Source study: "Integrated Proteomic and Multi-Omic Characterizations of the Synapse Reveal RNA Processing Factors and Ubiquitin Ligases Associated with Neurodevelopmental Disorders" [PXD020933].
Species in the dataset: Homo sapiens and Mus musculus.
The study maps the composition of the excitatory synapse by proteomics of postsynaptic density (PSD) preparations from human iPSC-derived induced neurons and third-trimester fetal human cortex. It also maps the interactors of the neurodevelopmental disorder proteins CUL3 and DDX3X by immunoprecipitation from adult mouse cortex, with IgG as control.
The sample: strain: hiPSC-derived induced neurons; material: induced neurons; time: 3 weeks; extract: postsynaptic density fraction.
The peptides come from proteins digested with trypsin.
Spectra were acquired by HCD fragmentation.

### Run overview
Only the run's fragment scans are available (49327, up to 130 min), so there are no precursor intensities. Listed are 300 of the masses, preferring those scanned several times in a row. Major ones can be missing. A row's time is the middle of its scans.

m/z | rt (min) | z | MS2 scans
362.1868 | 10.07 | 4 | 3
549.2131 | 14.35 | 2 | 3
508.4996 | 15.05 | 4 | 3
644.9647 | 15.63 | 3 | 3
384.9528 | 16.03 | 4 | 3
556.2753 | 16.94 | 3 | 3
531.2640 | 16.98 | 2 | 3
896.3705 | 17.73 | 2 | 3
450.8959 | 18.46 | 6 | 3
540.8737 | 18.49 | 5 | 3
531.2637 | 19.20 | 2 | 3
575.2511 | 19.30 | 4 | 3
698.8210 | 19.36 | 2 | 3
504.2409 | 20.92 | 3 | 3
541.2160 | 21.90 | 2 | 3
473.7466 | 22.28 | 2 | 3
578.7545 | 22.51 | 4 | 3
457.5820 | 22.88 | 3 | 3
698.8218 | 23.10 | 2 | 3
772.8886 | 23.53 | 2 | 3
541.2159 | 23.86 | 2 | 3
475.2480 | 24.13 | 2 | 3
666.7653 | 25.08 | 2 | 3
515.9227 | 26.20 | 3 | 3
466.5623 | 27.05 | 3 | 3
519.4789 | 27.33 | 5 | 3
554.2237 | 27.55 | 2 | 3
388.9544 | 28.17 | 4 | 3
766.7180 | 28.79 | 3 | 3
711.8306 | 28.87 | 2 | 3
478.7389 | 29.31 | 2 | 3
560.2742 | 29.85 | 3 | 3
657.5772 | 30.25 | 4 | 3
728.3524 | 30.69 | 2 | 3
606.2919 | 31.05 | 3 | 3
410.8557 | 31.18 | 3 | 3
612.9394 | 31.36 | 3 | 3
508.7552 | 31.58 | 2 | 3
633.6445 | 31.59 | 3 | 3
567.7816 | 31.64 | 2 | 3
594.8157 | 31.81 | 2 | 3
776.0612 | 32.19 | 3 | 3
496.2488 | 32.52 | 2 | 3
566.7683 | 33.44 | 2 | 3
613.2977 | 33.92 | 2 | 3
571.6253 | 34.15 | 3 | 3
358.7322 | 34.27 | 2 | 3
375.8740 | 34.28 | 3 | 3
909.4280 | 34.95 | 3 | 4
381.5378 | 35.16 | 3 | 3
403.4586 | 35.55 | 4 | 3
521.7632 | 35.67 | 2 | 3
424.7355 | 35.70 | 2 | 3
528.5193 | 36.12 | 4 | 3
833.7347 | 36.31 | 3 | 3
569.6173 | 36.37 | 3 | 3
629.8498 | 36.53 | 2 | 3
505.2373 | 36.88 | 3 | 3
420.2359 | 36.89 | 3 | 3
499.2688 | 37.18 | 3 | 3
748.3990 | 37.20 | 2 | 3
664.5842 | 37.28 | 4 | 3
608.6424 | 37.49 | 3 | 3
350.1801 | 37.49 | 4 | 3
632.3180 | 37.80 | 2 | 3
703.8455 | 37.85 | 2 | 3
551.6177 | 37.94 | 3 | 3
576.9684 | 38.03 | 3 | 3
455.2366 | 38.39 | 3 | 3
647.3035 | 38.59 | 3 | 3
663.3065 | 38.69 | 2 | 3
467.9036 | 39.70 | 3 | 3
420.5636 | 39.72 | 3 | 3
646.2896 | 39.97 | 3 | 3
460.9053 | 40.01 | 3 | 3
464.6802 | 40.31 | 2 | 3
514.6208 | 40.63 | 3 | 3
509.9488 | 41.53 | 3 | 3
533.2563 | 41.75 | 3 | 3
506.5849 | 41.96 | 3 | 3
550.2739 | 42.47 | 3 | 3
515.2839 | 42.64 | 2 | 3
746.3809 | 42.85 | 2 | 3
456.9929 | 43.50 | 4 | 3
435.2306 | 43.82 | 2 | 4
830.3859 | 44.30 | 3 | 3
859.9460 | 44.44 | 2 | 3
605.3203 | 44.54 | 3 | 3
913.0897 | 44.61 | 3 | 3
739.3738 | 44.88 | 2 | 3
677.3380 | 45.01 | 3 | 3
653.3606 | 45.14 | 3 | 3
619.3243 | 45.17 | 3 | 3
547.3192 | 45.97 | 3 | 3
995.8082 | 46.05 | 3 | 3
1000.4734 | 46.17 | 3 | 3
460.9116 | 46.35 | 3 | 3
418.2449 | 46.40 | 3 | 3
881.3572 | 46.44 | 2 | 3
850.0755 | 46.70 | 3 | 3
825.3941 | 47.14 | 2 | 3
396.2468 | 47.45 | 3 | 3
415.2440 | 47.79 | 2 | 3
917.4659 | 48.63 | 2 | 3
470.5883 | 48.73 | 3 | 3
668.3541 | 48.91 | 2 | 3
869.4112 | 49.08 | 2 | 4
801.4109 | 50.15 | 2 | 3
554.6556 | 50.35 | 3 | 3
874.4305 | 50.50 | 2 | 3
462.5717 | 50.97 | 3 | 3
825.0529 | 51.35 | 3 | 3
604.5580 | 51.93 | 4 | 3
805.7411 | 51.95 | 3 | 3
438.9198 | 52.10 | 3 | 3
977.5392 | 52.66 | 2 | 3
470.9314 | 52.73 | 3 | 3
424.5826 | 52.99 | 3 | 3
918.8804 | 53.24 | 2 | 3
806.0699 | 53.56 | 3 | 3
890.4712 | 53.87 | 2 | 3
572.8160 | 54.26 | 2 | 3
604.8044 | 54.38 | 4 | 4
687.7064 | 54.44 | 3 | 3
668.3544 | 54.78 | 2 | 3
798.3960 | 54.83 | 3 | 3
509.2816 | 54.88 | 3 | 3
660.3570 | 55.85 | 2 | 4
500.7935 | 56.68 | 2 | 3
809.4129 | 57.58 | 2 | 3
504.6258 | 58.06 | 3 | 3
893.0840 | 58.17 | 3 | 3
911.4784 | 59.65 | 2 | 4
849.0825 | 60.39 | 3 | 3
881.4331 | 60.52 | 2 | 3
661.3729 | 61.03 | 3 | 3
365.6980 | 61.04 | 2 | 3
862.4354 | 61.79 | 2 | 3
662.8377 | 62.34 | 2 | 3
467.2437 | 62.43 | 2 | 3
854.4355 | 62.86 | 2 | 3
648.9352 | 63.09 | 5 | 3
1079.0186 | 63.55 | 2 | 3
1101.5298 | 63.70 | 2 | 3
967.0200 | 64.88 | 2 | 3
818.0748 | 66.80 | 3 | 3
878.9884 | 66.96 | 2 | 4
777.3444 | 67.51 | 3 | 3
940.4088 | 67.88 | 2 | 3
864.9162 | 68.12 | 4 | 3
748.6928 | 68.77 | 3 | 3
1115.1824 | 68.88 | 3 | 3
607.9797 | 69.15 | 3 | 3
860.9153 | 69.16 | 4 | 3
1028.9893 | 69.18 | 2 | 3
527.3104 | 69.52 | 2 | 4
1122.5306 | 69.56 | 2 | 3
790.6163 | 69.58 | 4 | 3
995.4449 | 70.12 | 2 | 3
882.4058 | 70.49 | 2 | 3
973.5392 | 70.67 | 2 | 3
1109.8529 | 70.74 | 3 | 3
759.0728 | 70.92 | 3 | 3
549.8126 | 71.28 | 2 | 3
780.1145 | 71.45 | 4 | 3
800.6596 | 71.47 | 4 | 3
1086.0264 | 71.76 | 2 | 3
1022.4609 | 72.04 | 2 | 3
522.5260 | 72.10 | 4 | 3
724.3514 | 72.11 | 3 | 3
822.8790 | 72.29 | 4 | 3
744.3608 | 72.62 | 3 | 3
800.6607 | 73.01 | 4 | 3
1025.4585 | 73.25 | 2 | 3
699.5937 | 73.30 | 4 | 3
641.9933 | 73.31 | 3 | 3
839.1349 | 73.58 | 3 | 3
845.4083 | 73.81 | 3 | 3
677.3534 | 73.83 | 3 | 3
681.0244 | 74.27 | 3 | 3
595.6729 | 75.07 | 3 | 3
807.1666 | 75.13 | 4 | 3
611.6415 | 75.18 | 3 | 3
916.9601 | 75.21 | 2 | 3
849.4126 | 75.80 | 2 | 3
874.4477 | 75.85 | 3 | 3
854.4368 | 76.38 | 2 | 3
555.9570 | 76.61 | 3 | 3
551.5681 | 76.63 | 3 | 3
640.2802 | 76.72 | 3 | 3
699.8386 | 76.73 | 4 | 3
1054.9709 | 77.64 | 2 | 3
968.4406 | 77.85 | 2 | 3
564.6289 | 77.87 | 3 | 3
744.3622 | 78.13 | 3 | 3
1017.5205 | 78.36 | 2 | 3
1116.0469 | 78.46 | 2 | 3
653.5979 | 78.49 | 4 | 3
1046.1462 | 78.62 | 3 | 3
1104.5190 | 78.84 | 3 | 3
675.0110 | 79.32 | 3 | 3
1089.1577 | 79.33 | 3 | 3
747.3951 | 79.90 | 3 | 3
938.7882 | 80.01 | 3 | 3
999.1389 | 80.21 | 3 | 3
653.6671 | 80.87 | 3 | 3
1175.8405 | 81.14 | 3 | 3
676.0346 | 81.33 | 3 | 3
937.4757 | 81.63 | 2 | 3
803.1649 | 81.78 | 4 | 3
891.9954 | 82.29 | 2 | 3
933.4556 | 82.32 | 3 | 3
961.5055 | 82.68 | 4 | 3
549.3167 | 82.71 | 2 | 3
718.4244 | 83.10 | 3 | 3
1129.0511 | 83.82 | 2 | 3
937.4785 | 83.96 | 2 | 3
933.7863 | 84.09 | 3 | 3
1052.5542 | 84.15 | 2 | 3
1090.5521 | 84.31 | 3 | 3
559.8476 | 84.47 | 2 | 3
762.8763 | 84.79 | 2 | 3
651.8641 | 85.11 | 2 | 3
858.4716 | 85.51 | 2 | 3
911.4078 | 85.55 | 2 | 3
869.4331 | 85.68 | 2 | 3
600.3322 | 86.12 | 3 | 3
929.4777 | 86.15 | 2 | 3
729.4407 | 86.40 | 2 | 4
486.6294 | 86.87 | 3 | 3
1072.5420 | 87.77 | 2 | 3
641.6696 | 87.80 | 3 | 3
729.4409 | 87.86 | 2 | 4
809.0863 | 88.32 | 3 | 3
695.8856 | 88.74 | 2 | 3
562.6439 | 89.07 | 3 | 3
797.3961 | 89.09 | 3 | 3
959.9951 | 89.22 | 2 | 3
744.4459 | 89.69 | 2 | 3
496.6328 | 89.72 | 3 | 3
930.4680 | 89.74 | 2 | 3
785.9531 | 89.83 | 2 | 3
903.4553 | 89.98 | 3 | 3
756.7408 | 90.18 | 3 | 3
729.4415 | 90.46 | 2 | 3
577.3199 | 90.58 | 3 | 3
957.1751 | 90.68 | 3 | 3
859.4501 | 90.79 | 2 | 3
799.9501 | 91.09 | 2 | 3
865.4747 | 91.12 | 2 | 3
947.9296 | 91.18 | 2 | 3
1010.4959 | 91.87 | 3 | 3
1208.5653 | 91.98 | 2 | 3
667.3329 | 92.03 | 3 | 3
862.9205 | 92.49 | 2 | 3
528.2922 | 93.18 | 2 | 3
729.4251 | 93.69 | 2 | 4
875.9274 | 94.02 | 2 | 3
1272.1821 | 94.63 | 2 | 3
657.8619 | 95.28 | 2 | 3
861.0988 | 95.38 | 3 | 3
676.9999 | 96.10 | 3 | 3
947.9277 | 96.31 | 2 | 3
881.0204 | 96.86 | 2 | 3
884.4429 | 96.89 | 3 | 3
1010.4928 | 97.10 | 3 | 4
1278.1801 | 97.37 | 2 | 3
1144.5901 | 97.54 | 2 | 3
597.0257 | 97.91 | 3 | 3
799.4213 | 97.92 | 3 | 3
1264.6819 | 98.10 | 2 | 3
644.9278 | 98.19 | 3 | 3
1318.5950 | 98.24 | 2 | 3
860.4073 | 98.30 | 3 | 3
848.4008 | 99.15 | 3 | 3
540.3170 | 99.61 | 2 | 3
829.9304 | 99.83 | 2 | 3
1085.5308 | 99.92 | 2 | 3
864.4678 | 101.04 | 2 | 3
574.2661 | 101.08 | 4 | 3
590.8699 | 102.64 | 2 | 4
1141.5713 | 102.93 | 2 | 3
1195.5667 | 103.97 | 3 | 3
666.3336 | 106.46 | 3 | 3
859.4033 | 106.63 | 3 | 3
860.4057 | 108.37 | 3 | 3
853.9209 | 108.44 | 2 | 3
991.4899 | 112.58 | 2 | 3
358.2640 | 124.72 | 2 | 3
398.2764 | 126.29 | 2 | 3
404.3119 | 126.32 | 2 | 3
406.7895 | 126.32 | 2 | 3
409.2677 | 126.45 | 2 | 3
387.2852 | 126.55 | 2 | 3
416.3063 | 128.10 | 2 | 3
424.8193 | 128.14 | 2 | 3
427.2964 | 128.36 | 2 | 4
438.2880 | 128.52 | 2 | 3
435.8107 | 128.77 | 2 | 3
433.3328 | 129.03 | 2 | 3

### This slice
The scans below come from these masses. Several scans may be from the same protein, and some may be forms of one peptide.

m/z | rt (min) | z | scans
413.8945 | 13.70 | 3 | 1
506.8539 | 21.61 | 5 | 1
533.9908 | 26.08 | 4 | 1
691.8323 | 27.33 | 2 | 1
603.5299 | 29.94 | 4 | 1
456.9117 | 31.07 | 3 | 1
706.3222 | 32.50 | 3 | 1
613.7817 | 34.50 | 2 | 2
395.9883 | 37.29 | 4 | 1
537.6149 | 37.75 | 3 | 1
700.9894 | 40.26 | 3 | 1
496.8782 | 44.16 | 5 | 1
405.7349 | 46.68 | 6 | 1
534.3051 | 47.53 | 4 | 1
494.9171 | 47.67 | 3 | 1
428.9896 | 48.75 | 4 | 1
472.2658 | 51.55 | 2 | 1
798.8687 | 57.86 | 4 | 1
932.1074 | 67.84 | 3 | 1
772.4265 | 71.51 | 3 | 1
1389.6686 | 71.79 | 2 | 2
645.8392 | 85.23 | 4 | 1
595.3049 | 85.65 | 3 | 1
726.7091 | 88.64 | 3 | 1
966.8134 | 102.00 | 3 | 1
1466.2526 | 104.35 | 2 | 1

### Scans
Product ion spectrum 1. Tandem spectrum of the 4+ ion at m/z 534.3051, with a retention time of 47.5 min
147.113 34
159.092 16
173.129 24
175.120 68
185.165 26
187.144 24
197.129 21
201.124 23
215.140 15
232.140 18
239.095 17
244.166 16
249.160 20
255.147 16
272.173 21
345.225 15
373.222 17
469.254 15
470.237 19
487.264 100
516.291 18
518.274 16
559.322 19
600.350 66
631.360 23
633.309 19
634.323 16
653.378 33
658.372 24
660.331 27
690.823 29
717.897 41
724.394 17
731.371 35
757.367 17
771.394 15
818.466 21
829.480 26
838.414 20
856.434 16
Proposed sequence: KLLSKEPSPPIDEVINTPR isolated at M+1
Estimated confidence: 0.90
Fragment matches:
175.120	y1
272.173	y2
373.222	y3
487.264	y4
600.350	y5
653.378	b12^2
717.897	b13^2
255.147	y2-NH3
469.254	y4-H2O
470.237	y4-NH3

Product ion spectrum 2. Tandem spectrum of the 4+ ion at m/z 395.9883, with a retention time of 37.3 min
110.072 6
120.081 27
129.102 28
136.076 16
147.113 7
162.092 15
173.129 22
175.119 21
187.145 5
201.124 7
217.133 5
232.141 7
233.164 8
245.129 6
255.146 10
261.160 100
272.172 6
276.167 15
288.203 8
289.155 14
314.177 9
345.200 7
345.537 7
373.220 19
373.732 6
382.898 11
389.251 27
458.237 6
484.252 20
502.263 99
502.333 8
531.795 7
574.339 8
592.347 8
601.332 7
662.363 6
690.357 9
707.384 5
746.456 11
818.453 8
Proposed sequence: QERPPVKPFILTR
Estimated confidence: 0.99
Fragment matches:
175.119	y1
276.167	y2
389.251	y3
502.333	y4
746.456	y6
373.732	y6^2
707.384	b6
690.357	b6-NH3
818.453	b7-NH3
531.795	b9-NH3^2
120.081	Imm-F

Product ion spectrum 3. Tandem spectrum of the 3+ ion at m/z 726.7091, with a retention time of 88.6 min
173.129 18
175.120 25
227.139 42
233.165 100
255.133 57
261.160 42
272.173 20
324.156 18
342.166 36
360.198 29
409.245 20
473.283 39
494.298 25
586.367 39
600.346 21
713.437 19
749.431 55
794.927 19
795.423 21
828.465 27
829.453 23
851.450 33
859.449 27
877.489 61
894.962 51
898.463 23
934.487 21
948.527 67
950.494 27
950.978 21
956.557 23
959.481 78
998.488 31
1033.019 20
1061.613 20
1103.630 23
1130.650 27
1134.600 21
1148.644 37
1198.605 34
Proposed sequence: LFEAEEQDLFKDIQSLPR
Estimated confidence: 0.99
Fragment matches:
175.120	y1
272.173	y2
600.346	y5
713.437	y6
828.465	y7
956.557	y8
1103.630	y9
794.927	y13^2
859.449	y14^2
894.962	y15^2
959.481	y16^2
1033.019	y17^2
261.160	b2
950.494	y16-H2O^2
950.978	y16-NH3^2
233.165	a2
795.423	y13^2 iso1
Apparently also in the isolation window: QVTITGSAASISLAQYLINAR (3+), giving y3 360.198, y4 473.283, y5 586.367, y6 749.431, y7 877.489, y8 948.527, y9 1061.613, y10 1148.644

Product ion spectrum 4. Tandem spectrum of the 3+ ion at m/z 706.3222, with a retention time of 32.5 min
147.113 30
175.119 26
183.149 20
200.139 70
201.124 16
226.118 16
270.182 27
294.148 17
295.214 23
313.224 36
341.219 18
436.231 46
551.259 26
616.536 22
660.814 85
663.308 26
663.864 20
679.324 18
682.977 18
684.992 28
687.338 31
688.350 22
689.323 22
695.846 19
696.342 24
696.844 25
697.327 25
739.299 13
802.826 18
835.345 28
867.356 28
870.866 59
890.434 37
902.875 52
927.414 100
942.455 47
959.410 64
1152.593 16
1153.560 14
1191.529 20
Proposed sequence: AKLAEQAERYDDMAAC[+57.0215]M[+15.9949]K
Estimated confidence: 0.75
Alternatives: AKLAEQAERYDDM[+15.9949]AAC[+57.0215]MK, 0.15
Fragment matches, assuming the first:
147.113	y1
294.148	y2
802.826	y13^2
867.356	y14^2
902.875	y15^2
959.410	y16^2
200.139	b2
313.224	b3
870.866	y15-CH4SO^2
927.414	y16-CH4SO^2
295.214	b3-H2O
684.992	precursor-CH4SO^3

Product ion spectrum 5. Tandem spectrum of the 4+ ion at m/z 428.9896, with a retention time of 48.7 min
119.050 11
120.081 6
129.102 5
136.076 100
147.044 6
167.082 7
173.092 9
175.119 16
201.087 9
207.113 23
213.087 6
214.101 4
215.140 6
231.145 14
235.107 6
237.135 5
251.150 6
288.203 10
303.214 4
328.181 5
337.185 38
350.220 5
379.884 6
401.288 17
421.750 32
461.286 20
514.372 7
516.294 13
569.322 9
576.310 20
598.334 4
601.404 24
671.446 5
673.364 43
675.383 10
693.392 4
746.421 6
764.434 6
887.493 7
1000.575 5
Proposed sequence: YAEIVHLTLPDGTKR
Estimated confidence: 0.99
Fragment matches:
175.119	y1
303.214	y2
461.286	y4
231.145	y4^2
673.364	y6
337.185	y6^2
887.493	y8
1000.575	y9
379.884	y10^3
235.107	b2
576.310	b5
569.322	b10^2
328.181	y6-H2O^2
207.113	a2
173.092	internal AE-CO
201.087	internal AE
213.087	internal PD
215.140	internal LT
237.135	internal VH
251.150	internal HL
350.220	internal IVH
136.076	Imm-Y

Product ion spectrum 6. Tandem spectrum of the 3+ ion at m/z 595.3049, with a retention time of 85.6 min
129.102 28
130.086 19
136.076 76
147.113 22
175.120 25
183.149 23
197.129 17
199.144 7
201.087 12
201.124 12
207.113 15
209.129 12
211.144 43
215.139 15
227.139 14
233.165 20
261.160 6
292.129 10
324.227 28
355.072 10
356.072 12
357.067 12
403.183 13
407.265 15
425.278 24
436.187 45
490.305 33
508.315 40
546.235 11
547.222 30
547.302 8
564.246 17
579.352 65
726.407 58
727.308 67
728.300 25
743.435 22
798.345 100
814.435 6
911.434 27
Proposed sequence: [+26.0157]-LALTTAEFLAYQC[+57.0215]EK
Estimated confidence: 0.90
Fragment matches:
147.113	y1
436.187	y3
564.246	y4
727.308	y5
798.345	y6
911.434	y7
211.144	b2
324.227	b3
425.278	b4
726.407	b7
129.102	y1-H2O
130.086	y1-NH3
546.235	y4-H2O
547.222	y4-NH3
407.265	b4-H2O
508.315	b5-H2O
579.352	b6-H2O
183.149	a2
197.129	internal LT-H2O
201.087	internal AE
215.139	internal LT
233.165	internal FL-CO
261.160	internal FL
292.129	internal YQ
403.183	internal TTAE
136.076	Imm-Y

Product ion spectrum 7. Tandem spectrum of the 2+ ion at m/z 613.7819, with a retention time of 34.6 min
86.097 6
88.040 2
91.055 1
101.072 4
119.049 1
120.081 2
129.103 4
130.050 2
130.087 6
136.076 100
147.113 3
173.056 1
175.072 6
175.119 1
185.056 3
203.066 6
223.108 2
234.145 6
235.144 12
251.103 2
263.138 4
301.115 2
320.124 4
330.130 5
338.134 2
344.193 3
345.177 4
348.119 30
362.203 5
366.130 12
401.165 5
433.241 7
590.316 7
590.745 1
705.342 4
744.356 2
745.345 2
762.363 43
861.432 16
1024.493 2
Proposed sequence: DSYVGDEARSK
Estimated confidence: 0.90
Fragment matches:
147.113	y1
234.145	y2
590.316	y5
705.342	y6
762.363	y7
861.432	y8
1024.493	y9
203.066	b2
366.130	b3
130.087	y1-NH3
744.356	y7-H2O
745.345	y7-NH3
185.056	b2-H2O
348.119	b3-H2O
88.040	a1
175.072	a2
338.134	a3
136.076	Imm-Y

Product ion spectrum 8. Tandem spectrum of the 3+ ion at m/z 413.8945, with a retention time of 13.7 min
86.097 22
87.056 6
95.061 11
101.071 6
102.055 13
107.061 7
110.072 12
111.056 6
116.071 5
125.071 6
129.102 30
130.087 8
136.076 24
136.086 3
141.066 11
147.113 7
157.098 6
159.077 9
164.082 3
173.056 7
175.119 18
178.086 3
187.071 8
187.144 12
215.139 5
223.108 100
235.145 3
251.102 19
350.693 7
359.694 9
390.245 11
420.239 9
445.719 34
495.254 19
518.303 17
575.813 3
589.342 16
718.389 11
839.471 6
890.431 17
Proposed sequence: ADTIAKNELHK
Estimated confidence: 0.90
Fragment matches:
147.113	y1
839.471	y7
420.239	y7^2
187.071	b2
129.102	y1-H2O
130.087	y1-NH3
518.303	y9-H2O^2
575.813	y10-H2O^2
159.077	a2
86.097	Imm-L/I
87.056	Imm-N
102.055	Imm-E
110.072	Imm-H

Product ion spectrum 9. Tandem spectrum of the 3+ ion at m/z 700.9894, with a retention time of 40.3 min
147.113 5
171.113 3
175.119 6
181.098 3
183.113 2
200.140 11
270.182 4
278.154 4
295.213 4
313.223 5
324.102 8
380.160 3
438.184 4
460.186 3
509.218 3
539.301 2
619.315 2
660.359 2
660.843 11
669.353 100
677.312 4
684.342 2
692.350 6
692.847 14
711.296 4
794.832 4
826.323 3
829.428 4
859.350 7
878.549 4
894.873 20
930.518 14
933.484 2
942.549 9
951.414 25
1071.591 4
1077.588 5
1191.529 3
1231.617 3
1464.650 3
Proposed sequence: AKLAEQAERYDDMAAC[+57.0215]MK
Estimated confidence: 0.99
Fragment matches:
147.113	y1
278.154	y2
438.184	y3
509.218	y4
711.296	y6
826.323	y7
794.832	y13^2
859.350	y14^2
894.873	y15^2
951.414	y16^2
677.312	y17^3
200.140	b2
313.223	b3
183.113	b2-NH3
295.213	b3-H2O

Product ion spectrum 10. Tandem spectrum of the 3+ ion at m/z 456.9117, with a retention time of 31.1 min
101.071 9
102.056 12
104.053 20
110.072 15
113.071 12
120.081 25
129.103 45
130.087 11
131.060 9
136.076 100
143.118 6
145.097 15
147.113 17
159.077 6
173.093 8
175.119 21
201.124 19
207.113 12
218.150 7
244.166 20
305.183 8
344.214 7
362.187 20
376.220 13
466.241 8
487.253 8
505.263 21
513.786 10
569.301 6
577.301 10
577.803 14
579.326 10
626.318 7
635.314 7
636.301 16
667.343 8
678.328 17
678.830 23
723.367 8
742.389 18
Proposed sequence: QLKVTYMEASAK
Estimated confidence: 0.99
Fragment matches:
147.113	y1
218.150	y2
305.183	y3
376.220	y4
505.263	y5
636.301	y6
129.103	y1-H2O
130.087	y1-NH3
201.124	y2-NH3
487.253	y5-H2O
101.071	a1
102.056	Imm-E
104.053	Imm-M
136.076	Imm-Y

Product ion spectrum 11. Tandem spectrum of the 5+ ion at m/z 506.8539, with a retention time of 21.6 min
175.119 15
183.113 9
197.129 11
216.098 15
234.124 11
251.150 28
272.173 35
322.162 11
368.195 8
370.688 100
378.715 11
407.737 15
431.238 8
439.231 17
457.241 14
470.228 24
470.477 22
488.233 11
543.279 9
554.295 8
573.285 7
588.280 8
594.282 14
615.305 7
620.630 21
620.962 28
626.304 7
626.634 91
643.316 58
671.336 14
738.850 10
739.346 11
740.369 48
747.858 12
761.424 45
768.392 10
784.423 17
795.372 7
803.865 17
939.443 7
Proposed sequence: AVNTAPVPGQTPHDESDRRTEPR
Estimated confidence: 0.90
Fragment matches:
175.119	y1
272.173	y2
407.737	y6^2
573.285	y9^2
747.858	y12^2
594.282	y15^3
939.443	y16^2
626.634	y16^3
457.241	b5
554.295	b6
738.850	y12-H2O^2
739.346	y12-NH3^2
368.195	b4-H2O
439.231	b5-H2O

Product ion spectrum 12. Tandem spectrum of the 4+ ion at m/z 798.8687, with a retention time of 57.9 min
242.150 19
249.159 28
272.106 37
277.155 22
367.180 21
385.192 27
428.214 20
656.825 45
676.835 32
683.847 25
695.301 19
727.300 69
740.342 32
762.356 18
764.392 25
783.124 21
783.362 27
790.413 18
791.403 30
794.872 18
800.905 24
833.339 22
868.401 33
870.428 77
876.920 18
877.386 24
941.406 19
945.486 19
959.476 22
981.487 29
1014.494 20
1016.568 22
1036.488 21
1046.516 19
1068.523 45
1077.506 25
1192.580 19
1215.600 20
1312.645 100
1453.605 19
Proposed sequence: C[+39.9949]KLEEM[+15.9949]GFKDTDPDSKPFSLQETYEAK
Estimated confidence: 0.40
Alternatives: another sequence or form, 0.60
Fragment matches:
740.342	y6
868.401	y7
981.487	y8
1068.523	y9
1215.600	y10
1312.645	y11
656.825	y11^2
764.392	y13^2
870.428	y15^2
272.106	b2
385.192	b3
1453.605	b12
727.300	b12^2
833.339	b14^2
367.180	b3-H2O
242.150	internal LQ
428.214	internal PDSK

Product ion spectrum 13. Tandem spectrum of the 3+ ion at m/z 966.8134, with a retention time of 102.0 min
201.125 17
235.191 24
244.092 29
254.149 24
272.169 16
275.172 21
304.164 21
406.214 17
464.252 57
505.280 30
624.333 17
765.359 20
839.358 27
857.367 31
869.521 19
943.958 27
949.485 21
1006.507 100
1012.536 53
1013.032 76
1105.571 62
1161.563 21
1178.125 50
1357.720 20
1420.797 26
Proposed sequence: SVADGQESTPPTPAPTSGIVGALMEVMQK
Estimated confidence: 0.90
Fragment matches:
275.172	y2
406.214	y3
505.280	y4
765.359	y6
949.485	y8
1006.507	y9
1105.571	y10
1012.536	y20^2
857.367	b9-H2O
244.092	internal ADG
464.252	internal PPTPA
1013.032	y20^2 iso1

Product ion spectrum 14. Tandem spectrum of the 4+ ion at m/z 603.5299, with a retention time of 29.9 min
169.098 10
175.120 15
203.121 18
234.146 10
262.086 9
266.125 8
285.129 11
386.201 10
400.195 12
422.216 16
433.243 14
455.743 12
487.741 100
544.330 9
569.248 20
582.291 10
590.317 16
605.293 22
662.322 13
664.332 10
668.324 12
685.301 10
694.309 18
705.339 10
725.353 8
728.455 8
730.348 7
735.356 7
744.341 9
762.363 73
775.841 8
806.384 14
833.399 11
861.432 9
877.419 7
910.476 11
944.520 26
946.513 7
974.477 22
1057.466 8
Compared with scan 7, the neutral mass is about 1184.54 Da heavier. Recurring here: that scan's y2, y5, y6, y7 and y8.
Proposed sequence: HQGVM[+15.9949]VGM[+15.9949]GQKDSYVGDEARSK
Estimated confidence: 0.90
Fragment matches:
234.146	y2
590.317	y5
705.339	y6
762.363	y7
861.432	y8
266.125	b2
422.216	b4
569.248	b5
285.129	b5^2
668.324	b6
725.353	b7
1057.466	b10
694.309	b13^2
775.841	b14^2
685.301	b13-H2O^2
262.086	internal GM[+15.9949]G

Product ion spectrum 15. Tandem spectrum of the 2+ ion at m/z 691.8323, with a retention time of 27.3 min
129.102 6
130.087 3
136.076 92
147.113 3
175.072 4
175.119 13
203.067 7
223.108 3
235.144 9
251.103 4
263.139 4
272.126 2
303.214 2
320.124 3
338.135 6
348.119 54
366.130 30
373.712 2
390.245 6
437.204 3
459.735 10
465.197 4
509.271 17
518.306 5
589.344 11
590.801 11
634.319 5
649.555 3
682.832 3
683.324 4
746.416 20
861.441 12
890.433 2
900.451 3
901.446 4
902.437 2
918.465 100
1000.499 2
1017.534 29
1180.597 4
Relative to scan 7, the neutral mass is about 156.10 Da heavier. Recurring here: that scan's b2 and b3. Moved by the same mass: scan 7's y1 to 303.214 (y2 here), y2 to 390.245 (y3 here), y5 to 746.416 (y6 here), y6 to 861.441 (y7 here), y7 to 918.465 (y8 here).
Proposed sequence: DSYVGDEARSKR
Estimated confidence: 0.90
Fragment matches:
175.119	y1
303.214	y2
390.245	y3
746.416	y6
373.712	y6^2
861.441	y7
918.465	y8
459.735	y8^2
1017.534	y9
509.271	y9^2
1180.597	y10
590.801	y10^2
634.319	y11^2
203.067	b2
366.130	b3
465.197	b4
900.451	y8-H2O
901.446	y8-NH3
1000.499	y9-NH3
348.119	b3-H2O
175.072	a2
338.135	a3
682.832	precursor-H2O^2
683.324	precursor-NH3^2
223.108	internal SY-CO
235.144	internal YV-CO
251.103	internal SY
263.139	internal YV
136.076	Imm-Y

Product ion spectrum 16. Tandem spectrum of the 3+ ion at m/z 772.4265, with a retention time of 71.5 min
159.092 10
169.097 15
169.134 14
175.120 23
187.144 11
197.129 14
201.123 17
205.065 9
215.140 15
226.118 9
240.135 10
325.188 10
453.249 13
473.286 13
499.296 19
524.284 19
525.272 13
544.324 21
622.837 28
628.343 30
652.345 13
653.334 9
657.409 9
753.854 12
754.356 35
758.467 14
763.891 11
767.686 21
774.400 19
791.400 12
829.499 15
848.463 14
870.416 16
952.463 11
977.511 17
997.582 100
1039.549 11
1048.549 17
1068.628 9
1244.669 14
Proposed sequence: GAAPGAVQPVAGAEAAPAATLAALGGR
Estimated confidence: 0.90
Fragment matches:
175.120	y1
473.286	y5
544.324	y6
657.409	y7
758.467	y8
829.499	y9
997.582	y11
499.296	y11^2
1068.628	y12
524.284	b7
652.345	b8
848.463	b10
226.118	internal APG
240.135	internal AAP
325.188	internal VQP
453.249	internal PGAVQ
525.272	internal PVAGAE

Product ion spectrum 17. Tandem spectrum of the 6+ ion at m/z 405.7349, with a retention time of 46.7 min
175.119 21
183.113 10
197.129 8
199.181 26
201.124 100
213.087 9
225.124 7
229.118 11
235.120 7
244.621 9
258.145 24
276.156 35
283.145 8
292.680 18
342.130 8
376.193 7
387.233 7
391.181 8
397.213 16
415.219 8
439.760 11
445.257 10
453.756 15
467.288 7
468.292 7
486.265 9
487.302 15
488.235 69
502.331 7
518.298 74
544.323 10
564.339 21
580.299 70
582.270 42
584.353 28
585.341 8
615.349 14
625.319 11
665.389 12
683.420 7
Proposed sequence: VKLEGHELPADLPPHLVPPSKR
Estimated confidence: 0.90
Fragment matches:
175.119	y1
487.302	y4
584.353	y5
292.680	y5^2
683.420	y6
467.288	y8^2
564.339	y10^2
397.213	b7^2
453.756	b8^2

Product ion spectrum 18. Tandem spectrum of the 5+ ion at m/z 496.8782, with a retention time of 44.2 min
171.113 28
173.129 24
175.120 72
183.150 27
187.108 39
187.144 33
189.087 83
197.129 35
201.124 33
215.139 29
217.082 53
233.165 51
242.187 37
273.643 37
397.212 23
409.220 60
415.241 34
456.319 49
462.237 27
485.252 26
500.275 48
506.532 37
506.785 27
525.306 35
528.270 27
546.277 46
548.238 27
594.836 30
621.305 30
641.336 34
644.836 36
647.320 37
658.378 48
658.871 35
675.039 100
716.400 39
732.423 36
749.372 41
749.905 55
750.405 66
Proposed sequence: SELKPGELKPLSKEDLGLHAYR
Estimated confidence: 0.90
Fragment matches:
175.120	y1
409.220	y3
546.277	y4
273.643	y4^2
415.241	y7^2
644.836	y11^2
749.905	y13^2
500.275	y13^3
675.039	y18^3
217.082	b2
528.270	y9-H2O^2
189.087	a2
397.212	internal PGEL
485.252	internal LHAY
525.306	internal PGELK
750.405	y13^2 iso1

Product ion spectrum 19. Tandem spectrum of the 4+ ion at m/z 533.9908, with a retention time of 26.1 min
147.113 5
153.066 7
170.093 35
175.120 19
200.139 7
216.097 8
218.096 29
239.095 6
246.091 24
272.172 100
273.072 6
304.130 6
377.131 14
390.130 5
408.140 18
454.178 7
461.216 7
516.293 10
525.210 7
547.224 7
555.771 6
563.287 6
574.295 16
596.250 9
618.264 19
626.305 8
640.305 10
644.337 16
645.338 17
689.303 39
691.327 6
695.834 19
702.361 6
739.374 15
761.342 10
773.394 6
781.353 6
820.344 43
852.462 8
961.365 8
Proposed sequence: AKLAEQAERYDDM[+15.9949]AAC[+57.0215]M[+15.9949]K
Estimated confidence: 0.90
Fragment matches:
147.113	y1
454.178	y3
525.210	y4
596.250	y5
200.139	b2
695.834	b12^2
461.216	y4-CH4SO

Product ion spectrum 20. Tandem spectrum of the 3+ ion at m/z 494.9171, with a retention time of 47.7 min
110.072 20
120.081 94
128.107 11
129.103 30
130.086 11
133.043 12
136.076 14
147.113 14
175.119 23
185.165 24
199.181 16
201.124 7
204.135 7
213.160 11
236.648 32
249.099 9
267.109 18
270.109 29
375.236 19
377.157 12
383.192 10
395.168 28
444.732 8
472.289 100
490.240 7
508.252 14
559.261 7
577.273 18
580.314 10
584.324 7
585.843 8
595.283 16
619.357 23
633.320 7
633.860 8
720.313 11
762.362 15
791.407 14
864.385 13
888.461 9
Proposed sequence: EHQISPGDFPSLR
Estimated confidence: 0.99
Fragment matches:
175.119	y1
375.236	y3
472.289	y4
236.648	y4^2
619.357	y5
791.407	y7
888.461	y8
444.732	y8^2
267.109	b2
395.168	b3
508.252	b4
595.283	b5
864.385	b8
249.099	b2-H2O
377.157	b3-H2O
490.240	b4-H2O
577.273	b5-H2O
201.124	internal IS
270.109	internal PGD
110.072	Imm-H
120.081	Imm-F

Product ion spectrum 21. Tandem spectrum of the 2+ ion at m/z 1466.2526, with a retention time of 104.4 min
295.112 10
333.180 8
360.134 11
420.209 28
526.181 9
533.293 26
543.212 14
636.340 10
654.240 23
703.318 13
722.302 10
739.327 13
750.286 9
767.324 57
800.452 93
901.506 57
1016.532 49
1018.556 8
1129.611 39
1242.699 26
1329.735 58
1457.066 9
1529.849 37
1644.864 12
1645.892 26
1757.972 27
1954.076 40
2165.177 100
Proposed sequence: FM[+15.9949]C[+57.0215]AQLPNPVLDSISIIDTPGILSGEK
Estimated confidence: 0.99
Fragment matches:
333.180	y3
420.209	y4
533.293	y5
800.452	y8
901.506	y9
1016.532	y10
1129.611	y11
1242.699	y12
1329.735	y13
1529.849	y15
1644.864	y16
1757.972	y17
1954.076	y19
2165.177	y21
295.112	b2
526.181	b4
654.240	b5
767.324	b6
750.286	b6-NH3
739.327	a6
360.134	internal C[+57.0215]AQ
636.340	internal PNPVLD

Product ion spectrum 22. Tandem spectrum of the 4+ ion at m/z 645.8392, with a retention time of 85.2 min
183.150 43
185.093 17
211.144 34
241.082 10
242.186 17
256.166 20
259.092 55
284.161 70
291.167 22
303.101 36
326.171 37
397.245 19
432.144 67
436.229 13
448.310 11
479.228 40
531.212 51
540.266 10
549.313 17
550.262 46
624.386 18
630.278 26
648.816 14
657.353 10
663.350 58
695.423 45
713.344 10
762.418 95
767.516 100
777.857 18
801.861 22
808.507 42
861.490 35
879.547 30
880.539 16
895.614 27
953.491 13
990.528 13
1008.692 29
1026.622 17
Proposed sequence: [+26.0157]-LADVDKDGLLDDEEFALANHLIK
Estimated confidence: 0.80
Alternatives: another sequence or form, 0.20
Fragment matches:
624.386	y5
695.423	y6
808.507	y7
879.547	y8
1026.622	y9
211.144	b2
326.171	b3
540.266	b5
953.491	b9
648.816	b12^2
713.344	b13^2
777.857	b14^2
242.186	y2-H2O
183.150	a2
256.166	internal ALA
436.229	internal LANH

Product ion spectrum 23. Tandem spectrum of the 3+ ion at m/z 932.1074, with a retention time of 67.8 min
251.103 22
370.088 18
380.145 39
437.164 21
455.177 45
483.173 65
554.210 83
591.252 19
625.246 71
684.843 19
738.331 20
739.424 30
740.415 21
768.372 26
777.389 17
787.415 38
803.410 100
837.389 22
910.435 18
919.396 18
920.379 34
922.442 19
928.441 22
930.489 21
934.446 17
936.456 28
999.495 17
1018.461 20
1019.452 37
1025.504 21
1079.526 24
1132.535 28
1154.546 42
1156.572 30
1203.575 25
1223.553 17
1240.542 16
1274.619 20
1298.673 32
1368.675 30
Proposed sequence: AYHEQLTVAE[+14.0157]ITNAC[+57.0215]FEPANQM[+15.9949]VK
Estimated confidence: 0.15
Alternatives: AYHE[+14.0157]QLTVAEITNAC[+57.0215]FEPANQM[+15.9949]VK, 0.15; another sequence or form, 0.70
Fragment matches, assuming the first:
803.410	y7
1079.526	y9
1156.572	b10
1018.461	y18-NH3^2
1203.575	y21-NH3^2

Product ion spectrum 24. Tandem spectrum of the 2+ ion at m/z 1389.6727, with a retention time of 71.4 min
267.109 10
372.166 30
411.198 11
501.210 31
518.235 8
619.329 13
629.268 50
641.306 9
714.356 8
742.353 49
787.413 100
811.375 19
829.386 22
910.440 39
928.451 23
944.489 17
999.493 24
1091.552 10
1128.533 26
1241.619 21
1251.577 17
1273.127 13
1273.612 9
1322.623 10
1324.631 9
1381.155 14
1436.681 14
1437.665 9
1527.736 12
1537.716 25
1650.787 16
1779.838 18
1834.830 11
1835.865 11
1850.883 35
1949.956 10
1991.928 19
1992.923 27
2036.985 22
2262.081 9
Proposed sequence: AYHEQLTVAEITNAC[+57.0215]FE[+14.0157]PANQMVK
Estimated confidence: 0.20
Alternatives: AYHEQLTVAE[+14.0157]ITNAC[+57.0215]FEPANQMVK, 0.15; another sequence or form, 0.65
Fragment matches, assuming the first:
619.329	y5
787.413	y7
2036.985	y18
372.166	b3
501.210	b4
629.268	b5
742.353	b6
1991.928	b17
1128.533	b20-H2O^2
714.356	a6
1381.155	precursor-NH3^2
267.109	internal HE
411.198	internal PANQ
641.306	internal PANQMV
1992.923	b17 iso1

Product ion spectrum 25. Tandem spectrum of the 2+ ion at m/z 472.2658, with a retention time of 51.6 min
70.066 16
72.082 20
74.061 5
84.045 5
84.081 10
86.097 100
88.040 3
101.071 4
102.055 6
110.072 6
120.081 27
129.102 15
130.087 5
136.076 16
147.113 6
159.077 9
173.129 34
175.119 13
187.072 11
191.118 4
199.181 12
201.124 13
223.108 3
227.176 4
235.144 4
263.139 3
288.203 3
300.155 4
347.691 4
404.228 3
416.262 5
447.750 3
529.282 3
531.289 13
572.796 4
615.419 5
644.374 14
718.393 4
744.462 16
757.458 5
Proposed sequence: DALLDQIR
Estimated confidence: 0.99
Fragment matches:
175.119	y1
288.203	y2
416.262	y3
531.289	y4
644.374	y5
757.458	y6
187.072	b2
300.155	b3
88.040	a1
159.077	a2
199.181	internal LL-CO
227.176	internal LL
84.045	Imm-Q-NH3
86.097	Imm-L/I
101.071	Imm-Q

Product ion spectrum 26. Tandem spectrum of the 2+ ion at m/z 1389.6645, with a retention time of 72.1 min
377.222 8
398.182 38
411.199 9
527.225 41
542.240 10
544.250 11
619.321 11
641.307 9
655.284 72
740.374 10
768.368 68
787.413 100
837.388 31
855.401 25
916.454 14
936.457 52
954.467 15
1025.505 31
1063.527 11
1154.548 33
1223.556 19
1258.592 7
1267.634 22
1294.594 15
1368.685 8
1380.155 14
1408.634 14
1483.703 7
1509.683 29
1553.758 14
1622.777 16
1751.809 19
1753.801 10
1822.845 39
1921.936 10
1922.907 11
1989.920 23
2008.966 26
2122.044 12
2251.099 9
Proposed sequence: AYHE[+14.0157]QLTVAEITNAC[+57.0215]FEPANQMVK
Estimated confidence: 0.80
Alternatives: another sequence or form, 0.20
Fragment matches:
377.222	y3
619.321	y5
787.413	y7
916.454	y8
1063.527	y9
1223.556	y10
1294.594	y11
1408.634	y12
1509.683	y13
1622.777	y14
1751.809	y15
1822.845	y16
411.199	internal PANQ
542.240	internal PANQM
641.307	internal PANQMV

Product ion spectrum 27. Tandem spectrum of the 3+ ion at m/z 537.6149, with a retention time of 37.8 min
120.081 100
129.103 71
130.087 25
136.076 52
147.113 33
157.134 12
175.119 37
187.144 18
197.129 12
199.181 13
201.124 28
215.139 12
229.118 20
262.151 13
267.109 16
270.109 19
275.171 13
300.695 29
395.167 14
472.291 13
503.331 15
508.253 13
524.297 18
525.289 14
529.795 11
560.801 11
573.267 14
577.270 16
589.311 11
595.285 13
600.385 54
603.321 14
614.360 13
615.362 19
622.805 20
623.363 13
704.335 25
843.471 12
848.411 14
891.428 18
Relative to scan 20, the neutral mass is about 128.09 Da heavier. The peaks in common include that scan's b2, b3, b4 and b5. Moved by the same mass, divided by the ion's charge: scan 20's y3 to 503.331 (y4 here), y4 to 600.385 (y5 here), y4^2 to 300.695 (y5^2 here).
Proposed sequence: EHQISPGDFPSLRK
Estimated confidence: 0.99
Fragment matches:
147.113	y1
503.331	y4
600.385	y5
300.695	y5^2
267.109	b2
395.167	b3
508.253	b4
595.285	b5
129.103	y1-H2O
130.087	y1-NH3
577.270	b5-H2O
270.109	internal PGD
120.081	Imm-F

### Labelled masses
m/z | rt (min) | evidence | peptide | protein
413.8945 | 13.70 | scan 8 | ADTIAKNELHK | SEPTIN11
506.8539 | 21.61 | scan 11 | AVNTAPVPGQTPHDESDRRTEPR | SYT7
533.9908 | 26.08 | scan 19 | AKLAEQAERYDDM[+15.9949]AAC[+57.0215]M[+15.9949]K | YWHAZ
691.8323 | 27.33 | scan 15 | DSYVGDEARSKR | Actb
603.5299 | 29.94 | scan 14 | HQGVM[+15.9949]VGM[+15.9949]GQKDSYVGDEARSK | Actb
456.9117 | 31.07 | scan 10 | QLKVTYMEASAK | RRAS2
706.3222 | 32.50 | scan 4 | AKLAEQAERYDDMAAC[+57.0215]M[+15.9949]K (site uncertain) | YWHAZ
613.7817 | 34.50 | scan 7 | DSYVGDEARSK | Actb
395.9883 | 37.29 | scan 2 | QERPPVKPFILTR | IGBP1
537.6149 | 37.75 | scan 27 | EHQISPGDFPSLRK | EHD1
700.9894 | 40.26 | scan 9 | AKLAEQAERYDDMAAC[+57.0215]MK | YWHAZ
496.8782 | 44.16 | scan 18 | SELKPGELKPLSKEDLGLHAYR | SPRY2
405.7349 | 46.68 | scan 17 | VKLEGHELPADLPPHLVPPSKR | EHD1
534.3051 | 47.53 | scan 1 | KLLSKEPSPPIDEVINTPR isolated at M+1 | KPNA6
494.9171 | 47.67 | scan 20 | EHQISPGDFPSLR | EHD1
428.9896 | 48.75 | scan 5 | YAEIVHLTLPDGTKR | ATP6V1B2
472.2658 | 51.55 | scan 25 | DALLDQIR | WASL
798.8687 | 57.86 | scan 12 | C[+39.9949]KLEEM[+15.9949]GFKDTDPDSKPFSLQETYEAK (only a guess) | SEPTIN11 (or a close relative), if the peptide is right
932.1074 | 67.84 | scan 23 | AYHEQLTVAE[+14.0157]ITNAC[+57.0215]FEPANQM[+15.9949]VK (only a guess) | TUBA1C, if the peptide is right
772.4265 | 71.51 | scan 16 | GAAPGAVQPVAGAEAAPAATLAALGGR | MTCL3
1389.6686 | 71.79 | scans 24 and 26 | AYHE[+14.0157]QLTVAEITNAC[+57.0215]FEPANQMVK (uncertain) | TUBA1C, if the peptide is right
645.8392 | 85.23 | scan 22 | [+26.0157]-LADVDKDGLLDDEEFALANHLIK (uncertain) | EHD1, if the peptide is right
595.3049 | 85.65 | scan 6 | [+26.0157]-LALTTAEFLAYQC[+57.0215]EK | ATP6V1B2 (or a close relative)
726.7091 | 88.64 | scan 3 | LFEAEEQDLFKDIQSLPR | EHD1
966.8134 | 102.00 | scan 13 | SVADGQESTPPTPAPTSGIVGALMEVMQK | WASL
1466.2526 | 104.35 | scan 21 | FM[+15.9949]C[+57.0215]AQLPNPVLDSISIIDTPGILSGEK | EHD1

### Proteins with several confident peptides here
- Scans 3, 17, 20, 21 and 27: 5 peptides of EH domain-containing protein 1 (EHD1, Q9H4M9). These scans cover residues 136-162, 270-287, 345-358 and 510-531 of its 534 residues. Scan 22 may belong here too.
- Scans 5 and 6: 2 peptides of V-type proton ATPase subunit B, brain isoform (ATP6V1B2, P21281). These scans cover residues 68-82 and 277-291 of its 511 residues. 1 of the peptides could also come from a close relative.
- Scans 7, 14 and 15: 3 peptides of Actin, cytoplasmic 1 (Actb, Q3UGS0, Mus musculus). These scans cover residues 40-62 of its 375 residues.
- Scans 13 and 25: 2 peptides of Actin nucleation-promoting factor WASL (WASL, O00401). These scans cover residues 435-442 and 449-477 of its 505 residues.